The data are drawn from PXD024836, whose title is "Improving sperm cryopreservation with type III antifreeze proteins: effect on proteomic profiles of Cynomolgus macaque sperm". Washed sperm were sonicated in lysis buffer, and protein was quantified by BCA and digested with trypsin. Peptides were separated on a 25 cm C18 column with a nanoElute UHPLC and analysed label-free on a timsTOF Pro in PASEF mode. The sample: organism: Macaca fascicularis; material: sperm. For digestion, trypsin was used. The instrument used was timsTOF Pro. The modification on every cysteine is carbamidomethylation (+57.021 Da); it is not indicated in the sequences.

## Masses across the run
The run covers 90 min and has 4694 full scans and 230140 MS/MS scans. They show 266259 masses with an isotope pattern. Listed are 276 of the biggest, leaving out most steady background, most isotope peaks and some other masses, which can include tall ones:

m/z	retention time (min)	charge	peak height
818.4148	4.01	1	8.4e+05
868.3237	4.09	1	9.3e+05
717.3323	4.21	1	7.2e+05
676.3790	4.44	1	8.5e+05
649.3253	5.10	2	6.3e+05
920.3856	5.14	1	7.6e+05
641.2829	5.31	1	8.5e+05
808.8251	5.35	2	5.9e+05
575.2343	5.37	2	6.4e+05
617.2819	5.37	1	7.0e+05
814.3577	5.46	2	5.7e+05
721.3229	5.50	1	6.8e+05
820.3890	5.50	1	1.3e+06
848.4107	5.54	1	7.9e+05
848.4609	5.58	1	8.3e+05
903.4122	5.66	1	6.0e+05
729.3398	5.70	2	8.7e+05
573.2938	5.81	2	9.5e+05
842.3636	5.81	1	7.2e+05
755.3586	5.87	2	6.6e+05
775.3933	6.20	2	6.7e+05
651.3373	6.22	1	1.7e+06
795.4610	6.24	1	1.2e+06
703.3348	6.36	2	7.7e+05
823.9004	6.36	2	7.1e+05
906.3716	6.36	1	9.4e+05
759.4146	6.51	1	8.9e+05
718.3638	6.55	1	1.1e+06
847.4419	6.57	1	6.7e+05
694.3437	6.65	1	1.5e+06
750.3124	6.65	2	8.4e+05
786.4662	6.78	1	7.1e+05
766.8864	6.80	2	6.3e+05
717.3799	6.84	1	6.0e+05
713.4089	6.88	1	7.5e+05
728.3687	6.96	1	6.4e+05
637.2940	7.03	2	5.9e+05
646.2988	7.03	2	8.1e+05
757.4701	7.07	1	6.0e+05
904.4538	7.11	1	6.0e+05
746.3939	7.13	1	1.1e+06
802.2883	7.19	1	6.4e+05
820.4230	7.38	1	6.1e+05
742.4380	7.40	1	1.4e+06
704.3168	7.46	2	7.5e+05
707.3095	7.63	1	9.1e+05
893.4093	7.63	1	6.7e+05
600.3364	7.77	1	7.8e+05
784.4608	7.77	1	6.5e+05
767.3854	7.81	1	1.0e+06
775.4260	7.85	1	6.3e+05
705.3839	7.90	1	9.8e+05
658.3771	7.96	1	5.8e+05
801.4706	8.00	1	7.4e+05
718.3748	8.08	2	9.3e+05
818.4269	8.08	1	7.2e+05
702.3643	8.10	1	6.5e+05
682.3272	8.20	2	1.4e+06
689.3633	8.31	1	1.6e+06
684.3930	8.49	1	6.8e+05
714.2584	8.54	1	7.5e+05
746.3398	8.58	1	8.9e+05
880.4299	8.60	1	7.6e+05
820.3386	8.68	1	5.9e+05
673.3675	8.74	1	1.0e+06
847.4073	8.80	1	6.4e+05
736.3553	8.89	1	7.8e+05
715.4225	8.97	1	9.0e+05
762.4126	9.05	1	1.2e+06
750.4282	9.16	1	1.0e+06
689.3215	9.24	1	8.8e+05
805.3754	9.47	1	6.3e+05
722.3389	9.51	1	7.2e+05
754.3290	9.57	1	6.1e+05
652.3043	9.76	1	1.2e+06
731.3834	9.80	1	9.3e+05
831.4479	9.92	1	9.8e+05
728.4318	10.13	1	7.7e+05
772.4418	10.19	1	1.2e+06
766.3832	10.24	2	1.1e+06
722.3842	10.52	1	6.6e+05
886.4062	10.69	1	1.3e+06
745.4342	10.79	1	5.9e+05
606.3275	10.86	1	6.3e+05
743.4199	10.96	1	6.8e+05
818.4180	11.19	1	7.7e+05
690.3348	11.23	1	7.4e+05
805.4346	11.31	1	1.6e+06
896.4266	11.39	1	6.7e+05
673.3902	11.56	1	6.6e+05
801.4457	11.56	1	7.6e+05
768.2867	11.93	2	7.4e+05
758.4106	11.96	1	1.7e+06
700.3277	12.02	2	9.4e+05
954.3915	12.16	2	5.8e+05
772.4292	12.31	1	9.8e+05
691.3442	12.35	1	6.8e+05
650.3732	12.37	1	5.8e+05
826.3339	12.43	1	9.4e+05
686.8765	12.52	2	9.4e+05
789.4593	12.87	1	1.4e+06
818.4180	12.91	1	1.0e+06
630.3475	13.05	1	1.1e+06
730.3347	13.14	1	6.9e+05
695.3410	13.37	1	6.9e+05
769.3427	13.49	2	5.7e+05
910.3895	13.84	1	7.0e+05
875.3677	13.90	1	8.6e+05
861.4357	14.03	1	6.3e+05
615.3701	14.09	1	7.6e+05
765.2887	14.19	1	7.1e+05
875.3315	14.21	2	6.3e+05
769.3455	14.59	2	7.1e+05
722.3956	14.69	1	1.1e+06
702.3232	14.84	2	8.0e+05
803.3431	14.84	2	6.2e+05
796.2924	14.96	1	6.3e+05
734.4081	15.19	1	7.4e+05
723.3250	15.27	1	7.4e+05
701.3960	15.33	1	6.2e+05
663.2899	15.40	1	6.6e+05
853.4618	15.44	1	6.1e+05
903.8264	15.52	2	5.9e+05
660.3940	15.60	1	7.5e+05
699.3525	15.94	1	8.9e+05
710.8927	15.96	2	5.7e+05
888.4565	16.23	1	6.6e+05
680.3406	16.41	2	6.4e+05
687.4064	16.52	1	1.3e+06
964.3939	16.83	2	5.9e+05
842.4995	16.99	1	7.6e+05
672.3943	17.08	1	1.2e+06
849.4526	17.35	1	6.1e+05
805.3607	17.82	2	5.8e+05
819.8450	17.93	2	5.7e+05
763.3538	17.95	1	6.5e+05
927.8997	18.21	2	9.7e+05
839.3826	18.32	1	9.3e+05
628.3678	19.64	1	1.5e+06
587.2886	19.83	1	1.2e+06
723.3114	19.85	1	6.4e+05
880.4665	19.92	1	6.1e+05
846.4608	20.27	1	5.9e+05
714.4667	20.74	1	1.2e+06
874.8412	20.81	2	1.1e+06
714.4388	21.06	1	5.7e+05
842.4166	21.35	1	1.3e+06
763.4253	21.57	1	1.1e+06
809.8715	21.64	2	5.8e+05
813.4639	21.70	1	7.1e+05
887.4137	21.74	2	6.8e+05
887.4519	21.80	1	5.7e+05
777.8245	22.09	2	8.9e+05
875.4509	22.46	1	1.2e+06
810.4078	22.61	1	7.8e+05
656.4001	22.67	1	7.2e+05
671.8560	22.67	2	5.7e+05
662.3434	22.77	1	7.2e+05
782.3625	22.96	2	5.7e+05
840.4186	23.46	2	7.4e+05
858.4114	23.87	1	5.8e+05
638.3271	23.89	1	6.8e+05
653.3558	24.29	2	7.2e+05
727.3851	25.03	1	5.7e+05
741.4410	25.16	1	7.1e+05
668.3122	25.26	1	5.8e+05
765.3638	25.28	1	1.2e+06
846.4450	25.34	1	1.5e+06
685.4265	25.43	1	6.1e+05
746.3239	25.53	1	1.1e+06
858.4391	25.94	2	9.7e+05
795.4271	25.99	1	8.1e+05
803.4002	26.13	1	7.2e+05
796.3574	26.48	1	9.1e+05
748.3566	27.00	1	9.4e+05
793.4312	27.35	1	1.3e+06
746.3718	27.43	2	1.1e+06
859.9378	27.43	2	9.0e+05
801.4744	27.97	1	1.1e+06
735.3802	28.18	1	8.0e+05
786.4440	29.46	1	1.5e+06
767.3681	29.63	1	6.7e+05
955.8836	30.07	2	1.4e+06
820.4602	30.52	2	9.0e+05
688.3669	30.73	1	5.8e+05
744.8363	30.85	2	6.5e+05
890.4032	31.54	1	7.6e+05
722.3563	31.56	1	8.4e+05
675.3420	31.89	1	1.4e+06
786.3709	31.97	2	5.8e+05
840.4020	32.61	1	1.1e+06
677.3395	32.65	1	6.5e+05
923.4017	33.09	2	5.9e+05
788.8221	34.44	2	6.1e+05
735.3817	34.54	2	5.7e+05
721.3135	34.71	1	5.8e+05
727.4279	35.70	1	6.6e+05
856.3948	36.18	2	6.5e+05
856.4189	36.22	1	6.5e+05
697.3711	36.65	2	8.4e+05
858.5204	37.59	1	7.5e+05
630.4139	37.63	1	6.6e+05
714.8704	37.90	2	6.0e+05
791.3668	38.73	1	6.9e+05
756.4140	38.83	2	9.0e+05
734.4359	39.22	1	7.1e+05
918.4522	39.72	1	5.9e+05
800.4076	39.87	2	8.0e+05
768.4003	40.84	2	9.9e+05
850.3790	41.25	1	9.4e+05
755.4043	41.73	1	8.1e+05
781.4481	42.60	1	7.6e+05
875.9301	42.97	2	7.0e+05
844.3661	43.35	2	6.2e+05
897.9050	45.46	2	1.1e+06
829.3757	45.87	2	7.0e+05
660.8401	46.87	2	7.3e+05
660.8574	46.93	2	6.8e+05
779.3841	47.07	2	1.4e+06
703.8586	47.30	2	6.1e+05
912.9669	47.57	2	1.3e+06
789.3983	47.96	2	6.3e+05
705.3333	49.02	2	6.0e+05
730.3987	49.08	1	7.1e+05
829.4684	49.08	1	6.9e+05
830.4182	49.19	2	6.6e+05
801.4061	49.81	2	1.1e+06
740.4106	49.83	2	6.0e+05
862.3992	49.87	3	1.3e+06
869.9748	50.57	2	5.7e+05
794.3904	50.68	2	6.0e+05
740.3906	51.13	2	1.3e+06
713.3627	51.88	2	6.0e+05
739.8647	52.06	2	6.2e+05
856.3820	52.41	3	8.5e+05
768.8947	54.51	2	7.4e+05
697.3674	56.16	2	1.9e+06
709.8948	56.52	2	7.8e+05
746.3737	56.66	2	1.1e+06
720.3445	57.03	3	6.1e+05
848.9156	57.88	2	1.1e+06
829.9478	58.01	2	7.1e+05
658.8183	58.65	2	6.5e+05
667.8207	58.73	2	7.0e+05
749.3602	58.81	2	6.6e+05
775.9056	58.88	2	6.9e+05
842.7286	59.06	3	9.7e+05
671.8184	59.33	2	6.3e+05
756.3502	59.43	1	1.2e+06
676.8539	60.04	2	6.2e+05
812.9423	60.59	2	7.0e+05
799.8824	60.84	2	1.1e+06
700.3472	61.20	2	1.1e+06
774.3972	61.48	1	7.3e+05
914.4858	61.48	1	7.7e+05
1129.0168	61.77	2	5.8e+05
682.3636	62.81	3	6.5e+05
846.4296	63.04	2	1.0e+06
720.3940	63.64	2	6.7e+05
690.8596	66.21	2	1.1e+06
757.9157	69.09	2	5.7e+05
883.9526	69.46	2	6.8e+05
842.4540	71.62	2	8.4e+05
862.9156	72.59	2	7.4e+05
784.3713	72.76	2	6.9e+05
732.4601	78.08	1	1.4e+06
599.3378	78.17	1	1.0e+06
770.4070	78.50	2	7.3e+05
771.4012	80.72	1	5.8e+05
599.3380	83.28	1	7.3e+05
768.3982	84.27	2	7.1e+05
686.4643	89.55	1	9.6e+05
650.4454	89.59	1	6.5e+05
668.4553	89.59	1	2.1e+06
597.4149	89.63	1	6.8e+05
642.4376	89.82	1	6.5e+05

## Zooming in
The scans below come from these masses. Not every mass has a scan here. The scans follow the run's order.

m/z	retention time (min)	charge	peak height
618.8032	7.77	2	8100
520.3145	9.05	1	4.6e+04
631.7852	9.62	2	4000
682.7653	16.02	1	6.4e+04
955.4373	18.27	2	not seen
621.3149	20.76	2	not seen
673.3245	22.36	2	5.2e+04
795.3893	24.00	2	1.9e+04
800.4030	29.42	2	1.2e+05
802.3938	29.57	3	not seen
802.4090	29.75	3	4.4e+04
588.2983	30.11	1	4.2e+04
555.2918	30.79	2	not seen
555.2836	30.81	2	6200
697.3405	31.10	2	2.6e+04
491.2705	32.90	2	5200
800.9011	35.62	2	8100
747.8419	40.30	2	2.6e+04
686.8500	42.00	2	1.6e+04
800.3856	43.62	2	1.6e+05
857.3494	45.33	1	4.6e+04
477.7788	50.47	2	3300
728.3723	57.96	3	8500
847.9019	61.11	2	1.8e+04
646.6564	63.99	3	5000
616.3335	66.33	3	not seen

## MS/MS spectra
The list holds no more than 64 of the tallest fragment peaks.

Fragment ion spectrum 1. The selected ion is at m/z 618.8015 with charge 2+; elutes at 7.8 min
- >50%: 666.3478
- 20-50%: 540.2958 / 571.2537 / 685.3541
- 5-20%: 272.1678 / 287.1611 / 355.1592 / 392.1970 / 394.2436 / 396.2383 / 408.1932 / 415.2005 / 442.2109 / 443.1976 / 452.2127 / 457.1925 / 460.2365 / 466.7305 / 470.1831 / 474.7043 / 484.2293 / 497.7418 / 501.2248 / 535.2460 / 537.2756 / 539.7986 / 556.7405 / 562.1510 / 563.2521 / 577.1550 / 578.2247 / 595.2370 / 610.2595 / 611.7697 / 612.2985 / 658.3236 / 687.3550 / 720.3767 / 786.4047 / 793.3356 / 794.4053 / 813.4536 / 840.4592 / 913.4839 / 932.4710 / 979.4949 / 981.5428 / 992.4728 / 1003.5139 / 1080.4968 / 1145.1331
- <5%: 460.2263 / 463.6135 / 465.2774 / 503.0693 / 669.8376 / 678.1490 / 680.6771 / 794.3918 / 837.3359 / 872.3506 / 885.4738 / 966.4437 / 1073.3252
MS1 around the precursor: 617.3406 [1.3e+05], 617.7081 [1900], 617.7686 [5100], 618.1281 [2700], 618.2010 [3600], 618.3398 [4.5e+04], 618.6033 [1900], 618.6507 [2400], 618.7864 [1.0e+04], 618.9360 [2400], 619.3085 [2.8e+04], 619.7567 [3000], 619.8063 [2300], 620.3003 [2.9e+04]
Putative peptide: YAAHQPPEAPR (confidence 0.55)
Fragment matches: 272.17: y2, 408.19: AAHQ internal, 415.20: a4, 443.20: b4, 460.23: HQPP internal, 474.70: b9-NH3^2, 537.28: y10^2, 571.25: b5, 666.35: y6, 794.41: y7

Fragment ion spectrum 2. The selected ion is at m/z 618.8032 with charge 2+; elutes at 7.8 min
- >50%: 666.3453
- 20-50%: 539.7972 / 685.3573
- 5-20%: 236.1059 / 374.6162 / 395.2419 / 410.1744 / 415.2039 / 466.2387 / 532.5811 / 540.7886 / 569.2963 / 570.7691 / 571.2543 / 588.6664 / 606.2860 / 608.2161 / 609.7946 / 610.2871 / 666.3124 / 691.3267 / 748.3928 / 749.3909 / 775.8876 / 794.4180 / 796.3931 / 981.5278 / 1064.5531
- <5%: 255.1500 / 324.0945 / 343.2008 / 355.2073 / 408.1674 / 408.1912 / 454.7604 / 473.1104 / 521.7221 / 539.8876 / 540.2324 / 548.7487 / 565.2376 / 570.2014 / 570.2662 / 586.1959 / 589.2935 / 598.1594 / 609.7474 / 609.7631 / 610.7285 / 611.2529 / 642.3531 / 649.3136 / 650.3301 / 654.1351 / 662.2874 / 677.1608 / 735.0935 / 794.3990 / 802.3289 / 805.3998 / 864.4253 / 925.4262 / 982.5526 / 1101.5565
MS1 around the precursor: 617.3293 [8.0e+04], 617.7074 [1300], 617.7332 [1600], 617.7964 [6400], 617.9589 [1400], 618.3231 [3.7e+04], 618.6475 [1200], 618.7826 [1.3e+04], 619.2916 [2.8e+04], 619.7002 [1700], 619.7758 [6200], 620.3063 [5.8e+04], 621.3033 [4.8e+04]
Putative peptide: YAAHQPPEAPR (confidence 0.60)
Fragment matches: 343.20: y3, 408.19: AAHQ internal, 466.24: y8^2, 569.30: y5, 571.25: b5, 609.79: prec-H2O^2, 610.29: prec-NH3^2, 649.31: y6-NH3, 666.35: y6, 794.42: y7

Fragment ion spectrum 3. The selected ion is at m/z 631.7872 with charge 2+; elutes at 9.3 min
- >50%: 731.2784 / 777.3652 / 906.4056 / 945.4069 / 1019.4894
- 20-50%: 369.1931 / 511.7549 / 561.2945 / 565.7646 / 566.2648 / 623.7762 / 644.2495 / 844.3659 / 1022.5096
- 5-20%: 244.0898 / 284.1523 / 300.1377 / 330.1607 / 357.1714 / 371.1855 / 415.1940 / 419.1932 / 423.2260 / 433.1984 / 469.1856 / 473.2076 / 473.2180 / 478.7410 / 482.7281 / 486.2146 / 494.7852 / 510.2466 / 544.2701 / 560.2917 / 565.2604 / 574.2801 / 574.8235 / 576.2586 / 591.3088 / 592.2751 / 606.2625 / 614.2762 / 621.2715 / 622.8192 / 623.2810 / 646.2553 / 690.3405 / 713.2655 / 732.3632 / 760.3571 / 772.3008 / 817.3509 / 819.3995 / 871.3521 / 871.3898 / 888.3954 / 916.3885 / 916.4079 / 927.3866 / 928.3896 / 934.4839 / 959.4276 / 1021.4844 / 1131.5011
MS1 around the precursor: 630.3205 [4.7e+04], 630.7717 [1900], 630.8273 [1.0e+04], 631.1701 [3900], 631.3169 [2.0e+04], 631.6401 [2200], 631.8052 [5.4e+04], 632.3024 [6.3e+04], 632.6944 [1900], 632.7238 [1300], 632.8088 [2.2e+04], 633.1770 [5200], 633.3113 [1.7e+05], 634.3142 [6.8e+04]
Putative peptide: DQLESEKEER (confidence 0.99)
Fragment matches: 244.09: b2, 330.16: LES internal, 357.17: b3, 371.19: QLE internal, 415.19: y3-H2O, 433.20: y3, 469.19: b4-NH3, 486.21: b4, 510.25: y8^2, 544.27: y4-NH3, 561.29: y4, 565.76: y9-NH3^2, 566.26: y9-NH3^2 13C, 574.28: y9^2, 623.28: prec-NH3^2, 690.34: y5, 777.37: y6, 888.40: y7-H2O, 906.41: y7, 959.43: b8, 1019.49: y8

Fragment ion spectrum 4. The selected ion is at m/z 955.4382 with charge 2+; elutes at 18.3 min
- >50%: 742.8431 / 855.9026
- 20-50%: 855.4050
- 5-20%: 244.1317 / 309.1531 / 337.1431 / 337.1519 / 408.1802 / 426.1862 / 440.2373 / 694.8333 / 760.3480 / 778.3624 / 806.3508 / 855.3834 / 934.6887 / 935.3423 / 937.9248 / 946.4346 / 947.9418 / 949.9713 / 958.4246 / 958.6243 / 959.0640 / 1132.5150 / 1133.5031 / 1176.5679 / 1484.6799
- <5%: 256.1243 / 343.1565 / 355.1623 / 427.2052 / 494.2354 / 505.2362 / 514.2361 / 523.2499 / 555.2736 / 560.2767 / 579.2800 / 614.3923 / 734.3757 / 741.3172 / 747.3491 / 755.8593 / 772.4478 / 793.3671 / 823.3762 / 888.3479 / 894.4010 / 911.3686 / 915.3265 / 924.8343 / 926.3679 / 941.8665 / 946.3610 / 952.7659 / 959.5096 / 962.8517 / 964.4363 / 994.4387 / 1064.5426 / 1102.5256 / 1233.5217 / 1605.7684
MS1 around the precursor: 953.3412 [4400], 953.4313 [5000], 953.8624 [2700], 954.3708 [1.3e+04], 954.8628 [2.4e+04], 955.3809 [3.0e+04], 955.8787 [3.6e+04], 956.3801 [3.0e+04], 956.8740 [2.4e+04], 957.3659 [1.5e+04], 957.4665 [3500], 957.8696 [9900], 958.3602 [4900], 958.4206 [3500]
Putative peptide: EAPGAPPGTPASAAEDTASGR (confidence 0.90)
Fragment matches: 337.15: b4-H2O, 355.16: b4, 408.18: b5-H2O, 505.24: b6-H2O, 523.25: b6, 742.84: y16^2, 760.35: b9-H2O, 778.36: b9, 806.35: y8, 855.41: y19^2, 855.90: y19^2 13C, 946.43: prec-H2O^2, 964.44: y10, 1132.52: y12, 1484.68: y16

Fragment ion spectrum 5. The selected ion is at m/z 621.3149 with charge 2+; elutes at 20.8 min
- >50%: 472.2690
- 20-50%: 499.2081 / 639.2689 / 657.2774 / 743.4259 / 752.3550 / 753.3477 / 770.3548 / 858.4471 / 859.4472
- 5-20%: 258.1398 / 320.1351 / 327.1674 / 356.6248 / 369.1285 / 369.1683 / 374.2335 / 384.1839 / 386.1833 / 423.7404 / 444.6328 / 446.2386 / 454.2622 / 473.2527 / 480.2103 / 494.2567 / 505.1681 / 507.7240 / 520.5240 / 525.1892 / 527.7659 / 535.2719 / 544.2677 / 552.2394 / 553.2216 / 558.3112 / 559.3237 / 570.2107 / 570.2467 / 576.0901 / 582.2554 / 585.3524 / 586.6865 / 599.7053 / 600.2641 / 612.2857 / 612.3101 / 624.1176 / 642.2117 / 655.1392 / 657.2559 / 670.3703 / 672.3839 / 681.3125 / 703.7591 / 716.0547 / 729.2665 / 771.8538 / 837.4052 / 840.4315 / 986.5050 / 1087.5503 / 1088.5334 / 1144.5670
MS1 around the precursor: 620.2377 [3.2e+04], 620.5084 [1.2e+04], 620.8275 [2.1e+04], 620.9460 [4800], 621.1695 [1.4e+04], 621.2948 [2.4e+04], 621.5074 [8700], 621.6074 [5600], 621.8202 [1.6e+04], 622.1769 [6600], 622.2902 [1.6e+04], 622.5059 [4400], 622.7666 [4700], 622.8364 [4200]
Putative peptide: PGTQDASIPVEK (confidence 0.99)
Fragment matches: 258.14: y2-H2O, 384.18: b4, 454.26: y4-H2O, 472.27: y4, 499.21: b5, 535.27: y10-H2O^2, 552.24: b6-H2O, 553.22: b6-NH3, 570.25: b6, 585.35: y5, 612.31: prec-H2O^2, 639.27: b7-H2O, 657.28: b7, 672.38: y6, 743.43: y7, 752.36: b8-H2O, 770.35: b8, 840.43: y8-H2O, 858.45: y8, 859.45: y8 13C, 986.51: y9, 1087.55: y10, 1144.57: y11

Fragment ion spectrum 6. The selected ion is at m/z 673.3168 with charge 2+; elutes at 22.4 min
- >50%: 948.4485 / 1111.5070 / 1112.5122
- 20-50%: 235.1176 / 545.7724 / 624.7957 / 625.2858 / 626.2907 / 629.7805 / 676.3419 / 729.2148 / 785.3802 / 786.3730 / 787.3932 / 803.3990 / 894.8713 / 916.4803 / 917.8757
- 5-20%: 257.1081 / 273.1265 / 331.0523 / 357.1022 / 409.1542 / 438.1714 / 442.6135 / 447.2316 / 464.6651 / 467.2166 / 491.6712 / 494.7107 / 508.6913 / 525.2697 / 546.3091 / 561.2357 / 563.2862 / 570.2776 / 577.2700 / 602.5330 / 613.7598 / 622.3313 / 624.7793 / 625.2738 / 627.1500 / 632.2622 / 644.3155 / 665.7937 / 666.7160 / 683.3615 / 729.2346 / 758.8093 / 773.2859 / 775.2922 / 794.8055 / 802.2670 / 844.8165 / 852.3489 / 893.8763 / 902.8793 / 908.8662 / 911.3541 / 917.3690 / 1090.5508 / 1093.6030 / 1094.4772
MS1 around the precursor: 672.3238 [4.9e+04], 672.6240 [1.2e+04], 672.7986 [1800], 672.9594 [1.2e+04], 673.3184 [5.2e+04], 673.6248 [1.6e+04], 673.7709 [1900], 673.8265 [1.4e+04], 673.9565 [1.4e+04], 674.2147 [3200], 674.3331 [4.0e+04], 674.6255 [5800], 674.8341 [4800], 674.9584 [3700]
Putative peptide: PHYYYQFTAR (confidence 0.99)
Fragment matches: 235.12: b2, 561.24: b4, 577.27: b9-H2O^2, 622.33: y5, 624.80: y9^2, 785.38: y6, 852.35: b6, 948.45: y7, 1094.48: y8-NH3, 1111.51: y8, 1112.51: y8 13C

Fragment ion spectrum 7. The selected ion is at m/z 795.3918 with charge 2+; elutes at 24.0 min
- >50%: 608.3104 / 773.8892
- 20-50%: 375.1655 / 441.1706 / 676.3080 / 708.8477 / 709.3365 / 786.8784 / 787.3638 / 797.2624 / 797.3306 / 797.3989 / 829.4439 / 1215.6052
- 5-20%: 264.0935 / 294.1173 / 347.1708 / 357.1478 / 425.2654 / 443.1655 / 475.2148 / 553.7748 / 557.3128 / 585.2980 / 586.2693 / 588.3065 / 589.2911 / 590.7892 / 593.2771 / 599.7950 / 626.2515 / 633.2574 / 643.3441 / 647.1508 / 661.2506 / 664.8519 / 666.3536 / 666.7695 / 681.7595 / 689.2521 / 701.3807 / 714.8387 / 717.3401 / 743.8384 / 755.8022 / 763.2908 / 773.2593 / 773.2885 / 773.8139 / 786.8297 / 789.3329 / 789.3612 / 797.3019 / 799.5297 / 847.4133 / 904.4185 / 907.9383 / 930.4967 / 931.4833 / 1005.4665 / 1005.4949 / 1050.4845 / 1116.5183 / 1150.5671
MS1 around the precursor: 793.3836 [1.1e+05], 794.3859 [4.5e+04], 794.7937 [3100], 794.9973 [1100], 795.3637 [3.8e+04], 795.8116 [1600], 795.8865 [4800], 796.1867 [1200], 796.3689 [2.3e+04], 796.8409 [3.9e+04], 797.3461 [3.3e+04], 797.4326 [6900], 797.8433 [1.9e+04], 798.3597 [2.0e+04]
Putative peptide: CTLPLTGK[+43.0058]QCVNR (confidence 0.40)
Fragment matches: 347.17: a3, 375.17: b3, 585.30: b5, 593.28: b10-NH3^2, 599.80: y10-NH3^2, 608.31: y10^2, 664.85: y11^2, 676.31: y5, 786.88: prec-NH3^2, 847.41: y6, 904.42: y7, 1005.49: y8, 1215.61: y10

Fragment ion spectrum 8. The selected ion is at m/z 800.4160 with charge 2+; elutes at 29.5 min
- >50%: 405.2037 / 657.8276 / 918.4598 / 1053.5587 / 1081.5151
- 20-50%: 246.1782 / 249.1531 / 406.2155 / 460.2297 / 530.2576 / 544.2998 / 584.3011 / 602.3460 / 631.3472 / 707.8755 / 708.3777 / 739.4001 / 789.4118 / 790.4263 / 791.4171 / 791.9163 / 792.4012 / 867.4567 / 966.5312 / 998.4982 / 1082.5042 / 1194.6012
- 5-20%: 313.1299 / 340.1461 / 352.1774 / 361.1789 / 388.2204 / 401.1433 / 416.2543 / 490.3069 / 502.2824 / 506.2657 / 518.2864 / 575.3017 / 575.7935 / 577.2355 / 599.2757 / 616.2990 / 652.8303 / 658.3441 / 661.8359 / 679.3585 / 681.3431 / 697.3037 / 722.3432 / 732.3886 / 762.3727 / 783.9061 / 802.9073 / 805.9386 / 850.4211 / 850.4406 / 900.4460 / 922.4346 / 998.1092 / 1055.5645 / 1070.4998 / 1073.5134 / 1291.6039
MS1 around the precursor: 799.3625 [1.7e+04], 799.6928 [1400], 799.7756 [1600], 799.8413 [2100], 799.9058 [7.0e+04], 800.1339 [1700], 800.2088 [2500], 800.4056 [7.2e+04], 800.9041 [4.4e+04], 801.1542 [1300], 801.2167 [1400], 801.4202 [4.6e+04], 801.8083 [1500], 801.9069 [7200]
Putative peptide: SVVFNSVQHLQDVK (confidence 0.99)
Fragment matches: 246.18: y2, 518.29: y9-H2O^2, 530.26: b5-NH3, 575.30: y10-H2O^2, 575.79: y10-NH3^2, 584.30: y10^2, 602.35: y5, 616.30: b6-H2O, 657.83: y11^2, 739.40: y6, 791.42: prec-H2O^2, 791.92: prec-NH3^2, 850.44: y7-NH3, 867.46: y7, 966.53: y8, 998.50: b9, 1053.56: y9
Another precursor seems to contribute: IYQIYEGTSQIQR [z=2] - 416.25: y3, 631.35: y5, 732.39: y6, 789.41: y7, 918.46: y8, 1081.52: y9, 1194.60: y10

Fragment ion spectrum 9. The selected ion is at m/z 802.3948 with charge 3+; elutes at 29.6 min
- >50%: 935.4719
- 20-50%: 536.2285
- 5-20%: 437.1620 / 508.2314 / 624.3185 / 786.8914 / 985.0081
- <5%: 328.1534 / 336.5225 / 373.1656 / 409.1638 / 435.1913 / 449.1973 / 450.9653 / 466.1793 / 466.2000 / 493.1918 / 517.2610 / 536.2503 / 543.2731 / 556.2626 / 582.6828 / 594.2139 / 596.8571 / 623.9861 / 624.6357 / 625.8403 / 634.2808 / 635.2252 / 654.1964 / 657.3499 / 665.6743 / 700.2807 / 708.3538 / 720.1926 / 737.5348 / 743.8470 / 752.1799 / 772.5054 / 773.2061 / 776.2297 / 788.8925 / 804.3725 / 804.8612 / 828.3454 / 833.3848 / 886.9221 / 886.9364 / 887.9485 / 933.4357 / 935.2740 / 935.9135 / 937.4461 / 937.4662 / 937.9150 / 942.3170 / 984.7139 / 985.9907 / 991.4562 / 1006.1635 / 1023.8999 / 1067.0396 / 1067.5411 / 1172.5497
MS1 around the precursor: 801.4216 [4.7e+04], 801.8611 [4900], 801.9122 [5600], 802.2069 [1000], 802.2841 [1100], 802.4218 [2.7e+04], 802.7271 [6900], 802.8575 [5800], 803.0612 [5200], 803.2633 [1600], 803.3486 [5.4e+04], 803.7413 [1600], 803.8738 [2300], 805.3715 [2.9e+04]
Putative peptide: ASDYVPSLSAPQRPPGTTQNYR (confidence 0.60)
Fragment matches: 435.19: y3-NH3, 437.16: b4, 508.23: a5, 536.23: b5, 786.89: y14^2, 833.38: b8, 886.94: y16^2, 935.47: y17^2, 985.01: y18^2, 991.46: b10, 1172.55: y10-NH3

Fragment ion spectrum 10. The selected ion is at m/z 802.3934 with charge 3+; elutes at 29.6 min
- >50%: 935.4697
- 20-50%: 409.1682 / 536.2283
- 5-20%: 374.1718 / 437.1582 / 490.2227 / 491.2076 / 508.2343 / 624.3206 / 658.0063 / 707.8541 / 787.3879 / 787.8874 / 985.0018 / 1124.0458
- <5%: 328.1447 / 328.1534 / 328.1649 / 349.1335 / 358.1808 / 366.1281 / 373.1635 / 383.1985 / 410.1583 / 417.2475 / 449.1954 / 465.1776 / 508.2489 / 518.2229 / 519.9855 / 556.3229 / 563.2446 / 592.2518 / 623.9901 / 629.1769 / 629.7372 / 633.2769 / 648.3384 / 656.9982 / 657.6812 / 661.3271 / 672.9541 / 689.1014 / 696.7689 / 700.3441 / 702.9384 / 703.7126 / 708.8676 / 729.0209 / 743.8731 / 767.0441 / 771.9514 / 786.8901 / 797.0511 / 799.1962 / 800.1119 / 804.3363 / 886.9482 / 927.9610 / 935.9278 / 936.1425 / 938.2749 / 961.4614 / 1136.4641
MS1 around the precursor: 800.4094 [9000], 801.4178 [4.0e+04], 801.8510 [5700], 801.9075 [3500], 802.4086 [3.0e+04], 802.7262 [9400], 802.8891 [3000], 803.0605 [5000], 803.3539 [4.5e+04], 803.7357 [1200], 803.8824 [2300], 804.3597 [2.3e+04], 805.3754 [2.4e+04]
Putative peptide: ASDYVPSLSAPQRPPGTTQNYR (confidence 0.90)
Fragment matches: 409.17: a4, 437.16: b4, 508.23: a5, 508.25: y9-H2O^2, 518.22: b5-H2O, 536.23: b5, 563.24: y4-NH3, 633.28: b6, 707.85: y12^2, 786.89: y14^2, 886.95: y16^2, 935.47: y17^2, 985.00: y18^2, 1124.05: y20^2

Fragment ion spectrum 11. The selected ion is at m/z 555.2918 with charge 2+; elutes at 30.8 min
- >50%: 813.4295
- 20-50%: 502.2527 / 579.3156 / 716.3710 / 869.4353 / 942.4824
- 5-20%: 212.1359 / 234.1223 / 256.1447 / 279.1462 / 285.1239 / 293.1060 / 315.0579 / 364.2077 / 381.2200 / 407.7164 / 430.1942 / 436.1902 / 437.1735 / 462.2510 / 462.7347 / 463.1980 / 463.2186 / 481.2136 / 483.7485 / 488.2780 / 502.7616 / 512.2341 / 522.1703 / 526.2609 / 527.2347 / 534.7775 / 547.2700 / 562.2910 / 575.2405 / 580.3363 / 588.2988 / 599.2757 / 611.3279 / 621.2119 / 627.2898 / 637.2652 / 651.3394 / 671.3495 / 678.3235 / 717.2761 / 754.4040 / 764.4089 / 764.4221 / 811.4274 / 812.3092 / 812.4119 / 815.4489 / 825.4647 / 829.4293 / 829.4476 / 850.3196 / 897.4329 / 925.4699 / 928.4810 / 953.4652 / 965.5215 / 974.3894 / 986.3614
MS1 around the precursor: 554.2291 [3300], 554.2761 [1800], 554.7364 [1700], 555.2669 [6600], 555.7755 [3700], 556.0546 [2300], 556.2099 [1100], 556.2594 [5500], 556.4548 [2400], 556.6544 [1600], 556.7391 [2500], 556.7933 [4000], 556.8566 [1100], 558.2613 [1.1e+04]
Putative peptide: APQPHYQLR (confidence 0.55)
Fragment matches: 279.15: b3-H2O, 462.73: y7-NH3^2, 562.29: y4-NH3, 579.32: y4, 716.37: y5, 813.43: y6

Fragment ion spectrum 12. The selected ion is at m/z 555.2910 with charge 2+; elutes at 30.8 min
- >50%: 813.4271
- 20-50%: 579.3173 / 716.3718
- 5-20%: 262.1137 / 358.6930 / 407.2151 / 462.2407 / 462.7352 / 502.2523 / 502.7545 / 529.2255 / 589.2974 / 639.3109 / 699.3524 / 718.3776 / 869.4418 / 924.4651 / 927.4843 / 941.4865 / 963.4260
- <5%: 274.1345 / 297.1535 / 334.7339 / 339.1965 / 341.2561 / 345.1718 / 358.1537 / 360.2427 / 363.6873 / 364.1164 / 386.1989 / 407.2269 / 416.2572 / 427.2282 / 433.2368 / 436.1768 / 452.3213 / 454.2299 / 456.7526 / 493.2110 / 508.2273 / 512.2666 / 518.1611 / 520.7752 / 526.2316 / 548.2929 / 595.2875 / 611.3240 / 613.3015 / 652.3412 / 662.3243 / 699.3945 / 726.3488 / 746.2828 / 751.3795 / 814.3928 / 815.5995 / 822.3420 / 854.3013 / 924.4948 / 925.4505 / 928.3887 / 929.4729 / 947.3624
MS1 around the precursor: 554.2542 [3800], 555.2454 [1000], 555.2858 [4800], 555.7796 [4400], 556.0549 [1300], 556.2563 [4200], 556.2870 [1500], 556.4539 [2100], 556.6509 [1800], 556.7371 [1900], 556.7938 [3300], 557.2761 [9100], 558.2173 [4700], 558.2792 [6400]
Putative peptide: APQPHYQLR (confidence 0.99)
Fragment matches: 297.15: b3, 358.69: y5^2, 407.22: y6^2, 416.26: y3, 462.74: y7-NH3^2, 526.23: QPHY internal, 579.32: y4, 699.35: y5-NH3, 716.37: y5, 813.43: y6, 924.47: y7-NH3, 941.49: y7

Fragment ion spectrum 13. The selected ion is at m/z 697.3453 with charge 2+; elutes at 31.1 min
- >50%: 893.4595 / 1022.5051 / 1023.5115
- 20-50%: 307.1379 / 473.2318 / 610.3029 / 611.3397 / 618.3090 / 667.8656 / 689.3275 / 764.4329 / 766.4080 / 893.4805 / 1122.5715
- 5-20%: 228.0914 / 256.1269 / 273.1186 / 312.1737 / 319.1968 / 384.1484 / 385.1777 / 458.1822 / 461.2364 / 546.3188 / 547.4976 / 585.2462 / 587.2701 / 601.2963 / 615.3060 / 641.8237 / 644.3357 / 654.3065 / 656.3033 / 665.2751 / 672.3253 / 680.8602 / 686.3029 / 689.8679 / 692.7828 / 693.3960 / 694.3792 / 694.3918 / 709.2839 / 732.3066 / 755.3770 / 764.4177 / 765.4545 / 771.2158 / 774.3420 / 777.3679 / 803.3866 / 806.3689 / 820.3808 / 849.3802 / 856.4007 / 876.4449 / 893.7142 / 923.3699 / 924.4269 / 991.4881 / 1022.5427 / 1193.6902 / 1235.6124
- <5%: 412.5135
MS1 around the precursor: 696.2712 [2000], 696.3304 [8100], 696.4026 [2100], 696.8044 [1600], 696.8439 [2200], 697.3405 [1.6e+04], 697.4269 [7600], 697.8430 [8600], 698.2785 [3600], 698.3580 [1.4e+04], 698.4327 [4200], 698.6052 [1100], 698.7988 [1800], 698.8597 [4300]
Putative peptide: ASNVEEAFINTAK (confidence 0.99)
Fragment matches: 273.12: b3, 319.20: y3, 546.32: y5, 618.31: y11^2, 693.40: y6, 764.43: y7, 876.44: y8-NH3, 893.48: y8, 1022.51: y9, 1235.61: y11

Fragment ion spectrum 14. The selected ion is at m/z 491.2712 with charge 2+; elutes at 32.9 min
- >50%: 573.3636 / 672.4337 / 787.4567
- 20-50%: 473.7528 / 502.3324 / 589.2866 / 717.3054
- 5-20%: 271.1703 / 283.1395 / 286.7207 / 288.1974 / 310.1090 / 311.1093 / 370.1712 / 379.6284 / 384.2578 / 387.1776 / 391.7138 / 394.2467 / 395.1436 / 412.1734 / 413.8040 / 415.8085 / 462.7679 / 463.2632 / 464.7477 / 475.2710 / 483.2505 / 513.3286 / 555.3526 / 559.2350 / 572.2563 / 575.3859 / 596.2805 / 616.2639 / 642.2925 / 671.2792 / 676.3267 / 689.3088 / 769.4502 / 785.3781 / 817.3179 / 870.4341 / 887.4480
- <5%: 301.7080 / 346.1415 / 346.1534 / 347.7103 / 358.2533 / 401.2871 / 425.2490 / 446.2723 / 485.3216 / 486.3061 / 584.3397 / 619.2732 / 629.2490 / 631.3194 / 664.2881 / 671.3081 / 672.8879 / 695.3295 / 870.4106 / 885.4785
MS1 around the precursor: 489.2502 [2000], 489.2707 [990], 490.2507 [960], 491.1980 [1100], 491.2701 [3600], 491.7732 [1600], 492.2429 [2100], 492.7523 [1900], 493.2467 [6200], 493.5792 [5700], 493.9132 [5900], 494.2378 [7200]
Putative peptide: GHDVATLLR (confidence 0.99)
Fragment matches: 271.17: y2-NH3, 288.20: y2, 310.11: b3, 384.26: y3-NH3, 401.29: y3, 462.77: y8^2, 502.33: y4, 555.35: y5-H2O, 573.36: y5, 672.43: y6, 676.33: b7-H2O, 769.45: y7-H2O, 787.46: y7

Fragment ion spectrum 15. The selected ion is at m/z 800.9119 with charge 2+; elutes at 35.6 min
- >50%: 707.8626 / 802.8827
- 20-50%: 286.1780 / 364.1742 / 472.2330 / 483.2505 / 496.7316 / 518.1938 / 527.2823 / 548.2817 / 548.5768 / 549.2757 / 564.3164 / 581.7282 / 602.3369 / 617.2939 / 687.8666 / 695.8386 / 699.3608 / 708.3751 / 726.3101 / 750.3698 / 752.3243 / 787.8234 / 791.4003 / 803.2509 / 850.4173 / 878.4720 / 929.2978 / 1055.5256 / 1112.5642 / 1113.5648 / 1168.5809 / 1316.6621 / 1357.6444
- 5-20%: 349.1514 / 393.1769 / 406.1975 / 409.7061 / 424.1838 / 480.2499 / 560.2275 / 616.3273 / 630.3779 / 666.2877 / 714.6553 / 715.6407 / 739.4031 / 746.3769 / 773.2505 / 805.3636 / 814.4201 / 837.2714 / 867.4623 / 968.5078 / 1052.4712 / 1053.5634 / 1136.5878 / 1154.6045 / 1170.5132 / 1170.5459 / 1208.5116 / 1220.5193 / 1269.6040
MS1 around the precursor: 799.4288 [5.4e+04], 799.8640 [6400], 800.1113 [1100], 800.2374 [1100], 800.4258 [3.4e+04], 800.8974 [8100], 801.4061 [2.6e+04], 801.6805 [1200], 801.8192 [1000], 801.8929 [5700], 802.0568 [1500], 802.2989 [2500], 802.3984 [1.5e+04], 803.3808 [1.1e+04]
Against scan 8, this peptide measures about 0.99 Da heavier. Shared peaks include scan 8's y5, y6, y7 and y9.
Putative peptide: SVVFN[+0.9840]SVQHLQDVK (confidence 0.99)
Fragment matches: 286.18: b3, 472.23: y4-NH3, 527.28: y9^2, 548.28: b10-NH3^2, 602.34: y5, 617.29: b6-H2O, 699.36: y12-NH3^2, 707.86: y12^2, 739.40: y6, 867.46: y7, 1053.56: y9, 1112.56: b10, 1113.56: b10 13C, 1168.58: y10

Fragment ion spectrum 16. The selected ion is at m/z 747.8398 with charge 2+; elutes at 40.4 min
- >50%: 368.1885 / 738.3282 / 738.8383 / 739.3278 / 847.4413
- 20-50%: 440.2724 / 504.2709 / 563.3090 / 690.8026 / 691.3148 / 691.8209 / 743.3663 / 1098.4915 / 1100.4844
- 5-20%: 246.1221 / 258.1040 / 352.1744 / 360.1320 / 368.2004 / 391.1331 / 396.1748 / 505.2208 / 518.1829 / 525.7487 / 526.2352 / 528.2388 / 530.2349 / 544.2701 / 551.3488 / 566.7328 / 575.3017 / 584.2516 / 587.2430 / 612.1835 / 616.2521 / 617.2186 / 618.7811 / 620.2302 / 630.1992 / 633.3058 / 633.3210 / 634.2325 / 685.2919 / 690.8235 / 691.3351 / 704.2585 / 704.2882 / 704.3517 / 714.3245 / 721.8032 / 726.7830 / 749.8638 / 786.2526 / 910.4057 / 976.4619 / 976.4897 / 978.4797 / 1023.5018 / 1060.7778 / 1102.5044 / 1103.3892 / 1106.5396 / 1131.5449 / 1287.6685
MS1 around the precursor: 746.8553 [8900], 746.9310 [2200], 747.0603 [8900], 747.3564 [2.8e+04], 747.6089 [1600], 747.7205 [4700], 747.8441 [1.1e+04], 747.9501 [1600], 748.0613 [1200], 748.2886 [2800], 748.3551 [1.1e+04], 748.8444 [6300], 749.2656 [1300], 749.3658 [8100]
Putative peptide: QEMEETLEELSR picked at isotope +1 (confidence 0.60)
Fragment matches: 258.10: b2, 504.27: y4, 518.18: b4, 544.27: y9-H2O^2, 618.78: y10^2, 630.20: b5-NH3, 633.32: y5, 738.33: prec-H2O^2, 847.44: y7, 976.49: y8

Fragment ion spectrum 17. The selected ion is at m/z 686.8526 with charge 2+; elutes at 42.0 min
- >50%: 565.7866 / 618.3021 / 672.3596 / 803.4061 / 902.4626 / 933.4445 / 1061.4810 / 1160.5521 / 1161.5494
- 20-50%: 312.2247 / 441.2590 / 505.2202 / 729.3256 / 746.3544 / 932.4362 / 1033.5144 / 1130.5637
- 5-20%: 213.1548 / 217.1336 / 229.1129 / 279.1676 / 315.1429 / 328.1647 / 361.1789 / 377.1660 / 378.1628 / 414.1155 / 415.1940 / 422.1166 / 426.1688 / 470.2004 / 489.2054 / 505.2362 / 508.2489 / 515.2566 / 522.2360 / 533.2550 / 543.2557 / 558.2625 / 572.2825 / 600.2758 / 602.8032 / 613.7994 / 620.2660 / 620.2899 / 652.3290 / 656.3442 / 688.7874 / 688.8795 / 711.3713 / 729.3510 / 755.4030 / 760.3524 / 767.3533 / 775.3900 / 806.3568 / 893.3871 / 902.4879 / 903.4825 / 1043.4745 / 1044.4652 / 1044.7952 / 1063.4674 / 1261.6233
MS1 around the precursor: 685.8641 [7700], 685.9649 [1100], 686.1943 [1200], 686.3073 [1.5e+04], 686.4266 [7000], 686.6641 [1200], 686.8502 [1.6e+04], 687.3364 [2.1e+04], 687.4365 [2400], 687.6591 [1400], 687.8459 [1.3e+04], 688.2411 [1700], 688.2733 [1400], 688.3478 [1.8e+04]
Putative peptide: LVVEWQLQDDK (confidence 0.99)
Fragment matches: 213.15: b2, 312.22: b3, 377.17: y3, 415.19: VEW internal, 505.22: y4, 522.24: y8-H2O^2, 618.30: y5, 729.33: y6-NH3, 746.35: y6, 755.40: b6, 932.44: y7, 933.44: y7 13C, 1043.47: y8-H2O, 1044.47: y8-NH3, 1061.48: y8, 1160.55: y9, 1161.55: y9 13C

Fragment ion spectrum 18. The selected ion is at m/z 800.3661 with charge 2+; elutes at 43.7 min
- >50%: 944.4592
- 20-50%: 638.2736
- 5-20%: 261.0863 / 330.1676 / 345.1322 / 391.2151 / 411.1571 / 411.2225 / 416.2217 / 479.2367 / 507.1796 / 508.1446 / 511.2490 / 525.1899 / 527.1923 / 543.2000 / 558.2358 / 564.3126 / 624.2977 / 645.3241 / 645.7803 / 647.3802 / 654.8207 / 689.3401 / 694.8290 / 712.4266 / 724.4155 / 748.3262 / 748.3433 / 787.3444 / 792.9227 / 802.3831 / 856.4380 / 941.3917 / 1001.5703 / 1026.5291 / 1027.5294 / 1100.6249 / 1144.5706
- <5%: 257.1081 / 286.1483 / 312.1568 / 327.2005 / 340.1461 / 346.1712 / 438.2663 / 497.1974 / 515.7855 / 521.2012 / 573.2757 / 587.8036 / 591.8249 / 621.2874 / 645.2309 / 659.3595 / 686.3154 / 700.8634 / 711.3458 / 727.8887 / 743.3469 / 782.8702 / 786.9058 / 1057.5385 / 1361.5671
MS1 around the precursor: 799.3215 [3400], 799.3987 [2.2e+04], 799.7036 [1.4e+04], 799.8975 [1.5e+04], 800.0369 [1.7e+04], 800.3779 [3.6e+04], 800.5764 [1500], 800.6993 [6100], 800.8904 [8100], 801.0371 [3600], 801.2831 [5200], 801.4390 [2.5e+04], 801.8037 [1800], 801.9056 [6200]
Putative peptide: EYYSIPVMEFHGK (confidence 0.90)
Fragment matches: 525.19: b4-H2O, 543.20: b4, 638.27: b5-H2O, 645.32: y11-H2O^2, 748.34: y6, 944.46: y8, 1057.54: y9, 1144.57: y10

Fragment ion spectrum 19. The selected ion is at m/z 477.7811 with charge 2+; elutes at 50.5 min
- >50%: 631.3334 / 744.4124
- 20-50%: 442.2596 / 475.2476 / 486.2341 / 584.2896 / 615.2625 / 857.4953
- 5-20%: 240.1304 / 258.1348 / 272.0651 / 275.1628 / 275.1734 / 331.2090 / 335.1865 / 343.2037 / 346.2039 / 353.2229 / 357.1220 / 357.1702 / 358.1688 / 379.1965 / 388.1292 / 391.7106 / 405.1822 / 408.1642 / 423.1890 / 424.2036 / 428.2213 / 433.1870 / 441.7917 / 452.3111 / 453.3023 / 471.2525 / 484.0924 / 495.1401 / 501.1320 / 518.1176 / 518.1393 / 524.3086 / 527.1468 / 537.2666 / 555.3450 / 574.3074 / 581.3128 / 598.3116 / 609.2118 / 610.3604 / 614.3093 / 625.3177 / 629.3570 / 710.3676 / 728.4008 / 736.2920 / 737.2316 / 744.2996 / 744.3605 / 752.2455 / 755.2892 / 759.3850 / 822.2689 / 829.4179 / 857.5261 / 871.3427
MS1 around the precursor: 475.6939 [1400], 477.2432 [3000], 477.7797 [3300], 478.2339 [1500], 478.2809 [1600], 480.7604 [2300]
Putative peptide: PLIGVEAQK (confidence 0.99)
Fragment matches: 275.17: y2, 346.20: y3, 357.17: GVEA internal, 475.25: y4, 574.31: y5, 614.31: y6-NH3, 631.33: y6, 744.41: y7, 857.50: y8

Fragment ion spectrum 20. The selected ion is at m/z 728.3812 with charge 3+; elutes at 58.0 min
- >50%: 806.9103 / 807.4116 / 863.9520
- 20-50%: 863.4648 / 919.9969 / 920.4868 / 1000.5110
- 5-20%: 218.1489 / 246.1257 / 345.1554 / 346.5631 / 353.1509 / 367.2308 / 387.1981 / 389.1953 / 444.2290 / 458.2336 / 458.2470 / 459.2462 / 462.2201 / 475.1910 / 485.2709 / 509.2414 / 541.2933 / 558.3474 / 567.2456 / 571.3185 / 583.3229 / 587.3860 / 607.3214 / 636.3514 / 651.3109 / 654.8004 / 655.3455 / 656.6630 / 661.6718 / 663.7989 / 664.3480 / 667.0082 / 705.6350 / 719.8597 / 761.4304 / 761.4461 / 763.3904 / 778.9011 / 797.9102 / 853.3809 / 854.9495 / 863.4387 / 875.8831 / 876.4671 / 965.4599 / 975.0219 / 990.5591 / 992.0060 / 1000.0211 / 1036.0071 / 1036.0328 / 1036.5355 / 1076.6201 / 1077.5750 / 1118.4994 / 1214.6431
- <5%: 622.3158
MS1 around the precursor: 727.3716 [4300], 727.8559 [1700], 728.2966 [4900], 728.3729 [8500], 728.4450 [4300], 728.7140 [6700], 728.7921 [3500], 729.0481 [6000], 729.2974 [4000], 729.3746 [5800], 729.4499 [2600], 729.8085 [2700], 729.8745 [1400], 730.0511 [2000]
Putative peptide: LACLIGVEGGHSLDSSLSVLR (confidence 0.90)
Fragment matches: 345.16: b3, 458.25: b4, 571.32: b5, 587.39: y5, 607.32: y11^2, 655.35: y13-H2O^2, 664.35: y13^2, 667.01: y19^3, 719.86: y14-H2O^2, 761.45: y7, 797.91: y16-H2O^2, 806.91: y16^2, 807.41: y16^2 13C, 854.95: y17-NH3^2, 863.46: y17^2, 876.47: y8, 920.00: y18^2, 1000.02: y19^2

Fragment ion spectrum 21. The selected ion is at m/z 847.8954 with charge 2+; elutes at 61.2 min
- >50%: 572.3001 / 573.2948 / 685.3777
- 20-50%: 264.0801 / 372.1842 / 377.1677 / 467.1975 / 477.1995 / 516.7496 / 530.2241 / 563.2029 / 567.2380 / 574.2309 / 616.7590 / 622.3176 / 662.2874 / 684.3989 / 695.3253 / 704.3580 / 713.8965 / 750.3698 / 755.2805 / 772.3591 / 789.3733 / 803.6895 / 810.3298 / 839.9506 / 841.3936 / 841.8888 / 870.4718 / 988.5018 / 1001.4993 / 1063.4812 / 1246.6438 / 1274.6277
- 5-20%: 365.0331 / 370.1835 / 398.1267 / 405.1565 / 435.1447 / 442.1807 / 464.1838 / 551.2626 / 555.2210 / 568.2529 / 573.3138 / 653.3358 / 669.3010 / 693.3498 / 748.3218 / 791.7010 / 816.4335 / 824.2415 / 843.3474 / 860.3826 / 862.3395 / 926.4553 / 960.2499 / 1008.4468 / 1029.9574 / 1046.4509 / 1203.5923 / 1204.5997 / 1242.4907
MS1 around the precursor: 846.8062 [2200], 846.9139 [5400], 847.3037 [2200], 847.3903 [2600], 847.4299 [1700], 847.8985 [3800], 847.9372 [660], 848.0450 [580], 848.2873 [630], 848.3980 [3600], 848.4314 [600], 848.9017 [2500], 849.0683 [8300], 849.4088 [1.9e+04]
Putative peptide: CMLSNTTAIAEAWAR (confidence 0.55)
Fragment matches: 264.08: a2, 377.17: a3, 405.16: b3, 693.35: y13-H2O^2, 816.43: y7, 862.34: b8-NH3, 988.50: y9, 1046.45: b10-NH3, 1063.48: b10, 1203.59: y11, 1204.60: y11 13C

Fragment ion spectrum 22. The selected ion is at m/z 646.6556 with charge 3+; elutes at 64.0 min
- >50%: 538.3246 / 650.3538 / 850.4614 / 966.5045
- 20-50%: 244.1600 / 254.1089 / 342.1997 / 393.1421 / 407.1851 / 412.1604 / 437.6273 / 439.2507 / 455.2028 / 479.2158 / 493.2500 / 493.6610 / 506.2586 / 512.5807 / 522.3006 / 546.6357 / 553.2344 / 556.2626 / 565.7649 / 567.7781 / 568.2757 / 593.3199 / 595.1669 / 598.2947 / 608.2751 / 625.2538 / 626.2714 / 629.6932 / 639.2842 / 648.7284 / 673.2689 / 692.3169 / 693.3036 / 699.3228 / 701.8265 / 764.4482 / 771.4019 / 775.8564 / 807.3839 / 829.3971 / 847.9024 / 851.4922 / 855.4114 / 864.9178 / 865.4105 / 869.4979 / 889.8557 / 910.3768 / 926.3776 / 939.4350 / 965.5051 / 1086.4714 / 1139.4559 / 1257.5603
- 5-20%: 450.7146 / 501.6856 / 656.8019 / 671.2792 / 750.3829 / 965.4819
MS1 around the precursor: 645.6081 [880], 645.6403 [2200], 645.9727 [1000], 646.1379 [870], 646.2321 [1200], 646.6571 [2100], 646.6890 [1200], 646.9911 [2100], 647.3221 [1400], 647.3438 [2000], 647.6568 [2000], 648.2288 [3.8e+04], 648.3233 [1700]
Putative peptide: PIVEVAGQDISHWFDPK (confidence 0.55)
Fragment matches: 439.25: b4, 506.26: y4, 538.32: b5, 656.80: y11-NH3^2, 692.32: y12-NH3^2, 829.40: y6, 847.90: b15^2, 855.41: y15-H2O^2

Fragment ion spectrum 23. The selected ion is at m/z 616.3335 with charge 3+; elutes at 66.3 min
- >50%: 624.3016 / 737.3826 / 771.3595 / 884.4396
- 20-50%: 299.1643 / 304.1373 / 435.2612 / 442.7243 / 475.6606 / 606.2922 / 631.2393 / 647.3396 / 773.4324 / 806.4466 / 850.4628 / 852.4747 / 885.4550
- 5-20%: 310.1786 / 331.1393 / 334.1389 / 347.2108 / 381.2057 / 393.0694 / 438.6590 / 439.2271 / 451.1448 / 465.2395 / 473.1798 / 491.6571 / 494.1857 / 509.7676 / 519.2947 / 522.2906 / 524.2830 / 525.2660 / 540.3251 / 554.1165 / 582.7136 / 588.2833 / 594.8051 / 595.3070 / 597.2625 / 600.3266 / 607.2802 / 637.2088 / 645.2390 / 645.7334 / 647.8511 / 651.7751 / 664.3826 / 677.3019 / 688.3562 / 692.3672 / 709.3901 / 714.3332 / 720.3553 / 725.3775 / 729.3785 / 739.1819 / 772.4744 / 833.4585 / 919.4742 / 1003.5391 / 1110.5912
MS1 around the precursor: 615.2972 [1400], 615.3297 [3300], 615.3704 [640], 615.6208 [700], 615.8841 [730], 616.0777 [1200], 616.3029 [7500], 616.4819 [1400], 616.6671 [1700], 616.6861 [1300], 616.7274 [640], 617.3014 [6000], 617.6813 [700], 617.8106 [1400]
Putative peptide: THSINALLIIGGFEAYK (confidence 0.99)
Fragment matches: 304.14: b6-NH3^2, 310.18: y2, 381.21: y3, 439.23: b4, 442.72: y8^2, 606.29: b6-H2O, 607.28: b6-NH3, 624.30: b6, 709.39: a7, 714.33: y6, 720.36: b7-NH3, 725.38: b14-NH3^2, 737.38: b7, 771.36: y7, 833.46: b8-NH3, 850.46: b8, 884.44: y8, 1110.59: y10

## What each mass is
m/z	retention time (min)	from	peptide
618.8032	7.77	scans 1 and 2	YAAHQPPEAPR (uncertain)
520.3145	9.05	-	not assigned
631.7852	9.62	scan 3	DQLESEKEER
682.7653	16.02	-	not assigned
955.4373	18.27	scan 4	EAPGAPPGTPASAAEDTASGR
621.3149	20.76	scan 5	PGTQDASIPVEK
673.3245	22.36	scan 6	PHYYYQFTAR
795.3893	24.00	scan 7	CTLPLTGK[+43.0058]QCVNR (only a guess)
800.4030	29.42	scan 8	SVVFNSVQHLQDVK
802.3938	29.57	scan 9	ASDYVPSLSAPQRPPGTTQNYR (uncertain)
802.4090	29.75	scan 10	ASDYVPSLSAPQRPPGTTQNYR
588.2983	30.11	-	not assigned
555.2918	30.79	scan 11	APQPHYQLR (uncertain)
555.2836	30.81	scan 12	APQPHYQLR
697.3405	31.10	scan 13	ASNVEEAFINTAK
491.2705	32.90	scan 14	GHDVATLLR
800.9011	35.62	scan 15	SVVFN[+0.9840]SVQHLQDVK
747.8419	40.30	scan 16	QEMEETLEELSR picked at isotope +1 (uncertain)
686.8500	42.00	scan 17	LVVEWQLQDDK
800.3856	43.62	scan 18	EYYSIPVMEFHGK
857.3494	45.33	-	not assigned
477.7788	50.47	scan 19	PLIGVEAQK
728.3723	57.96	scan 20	LACLIGVEGGHSLDSSLSVLR
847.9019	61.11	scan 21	CMLSNTTAIAEAWAR (uncertain)
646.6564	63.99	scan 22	PIVEVAGQDISHWFDPK (uncertain)
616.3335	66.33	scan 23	THSINALLIIGGFEAYK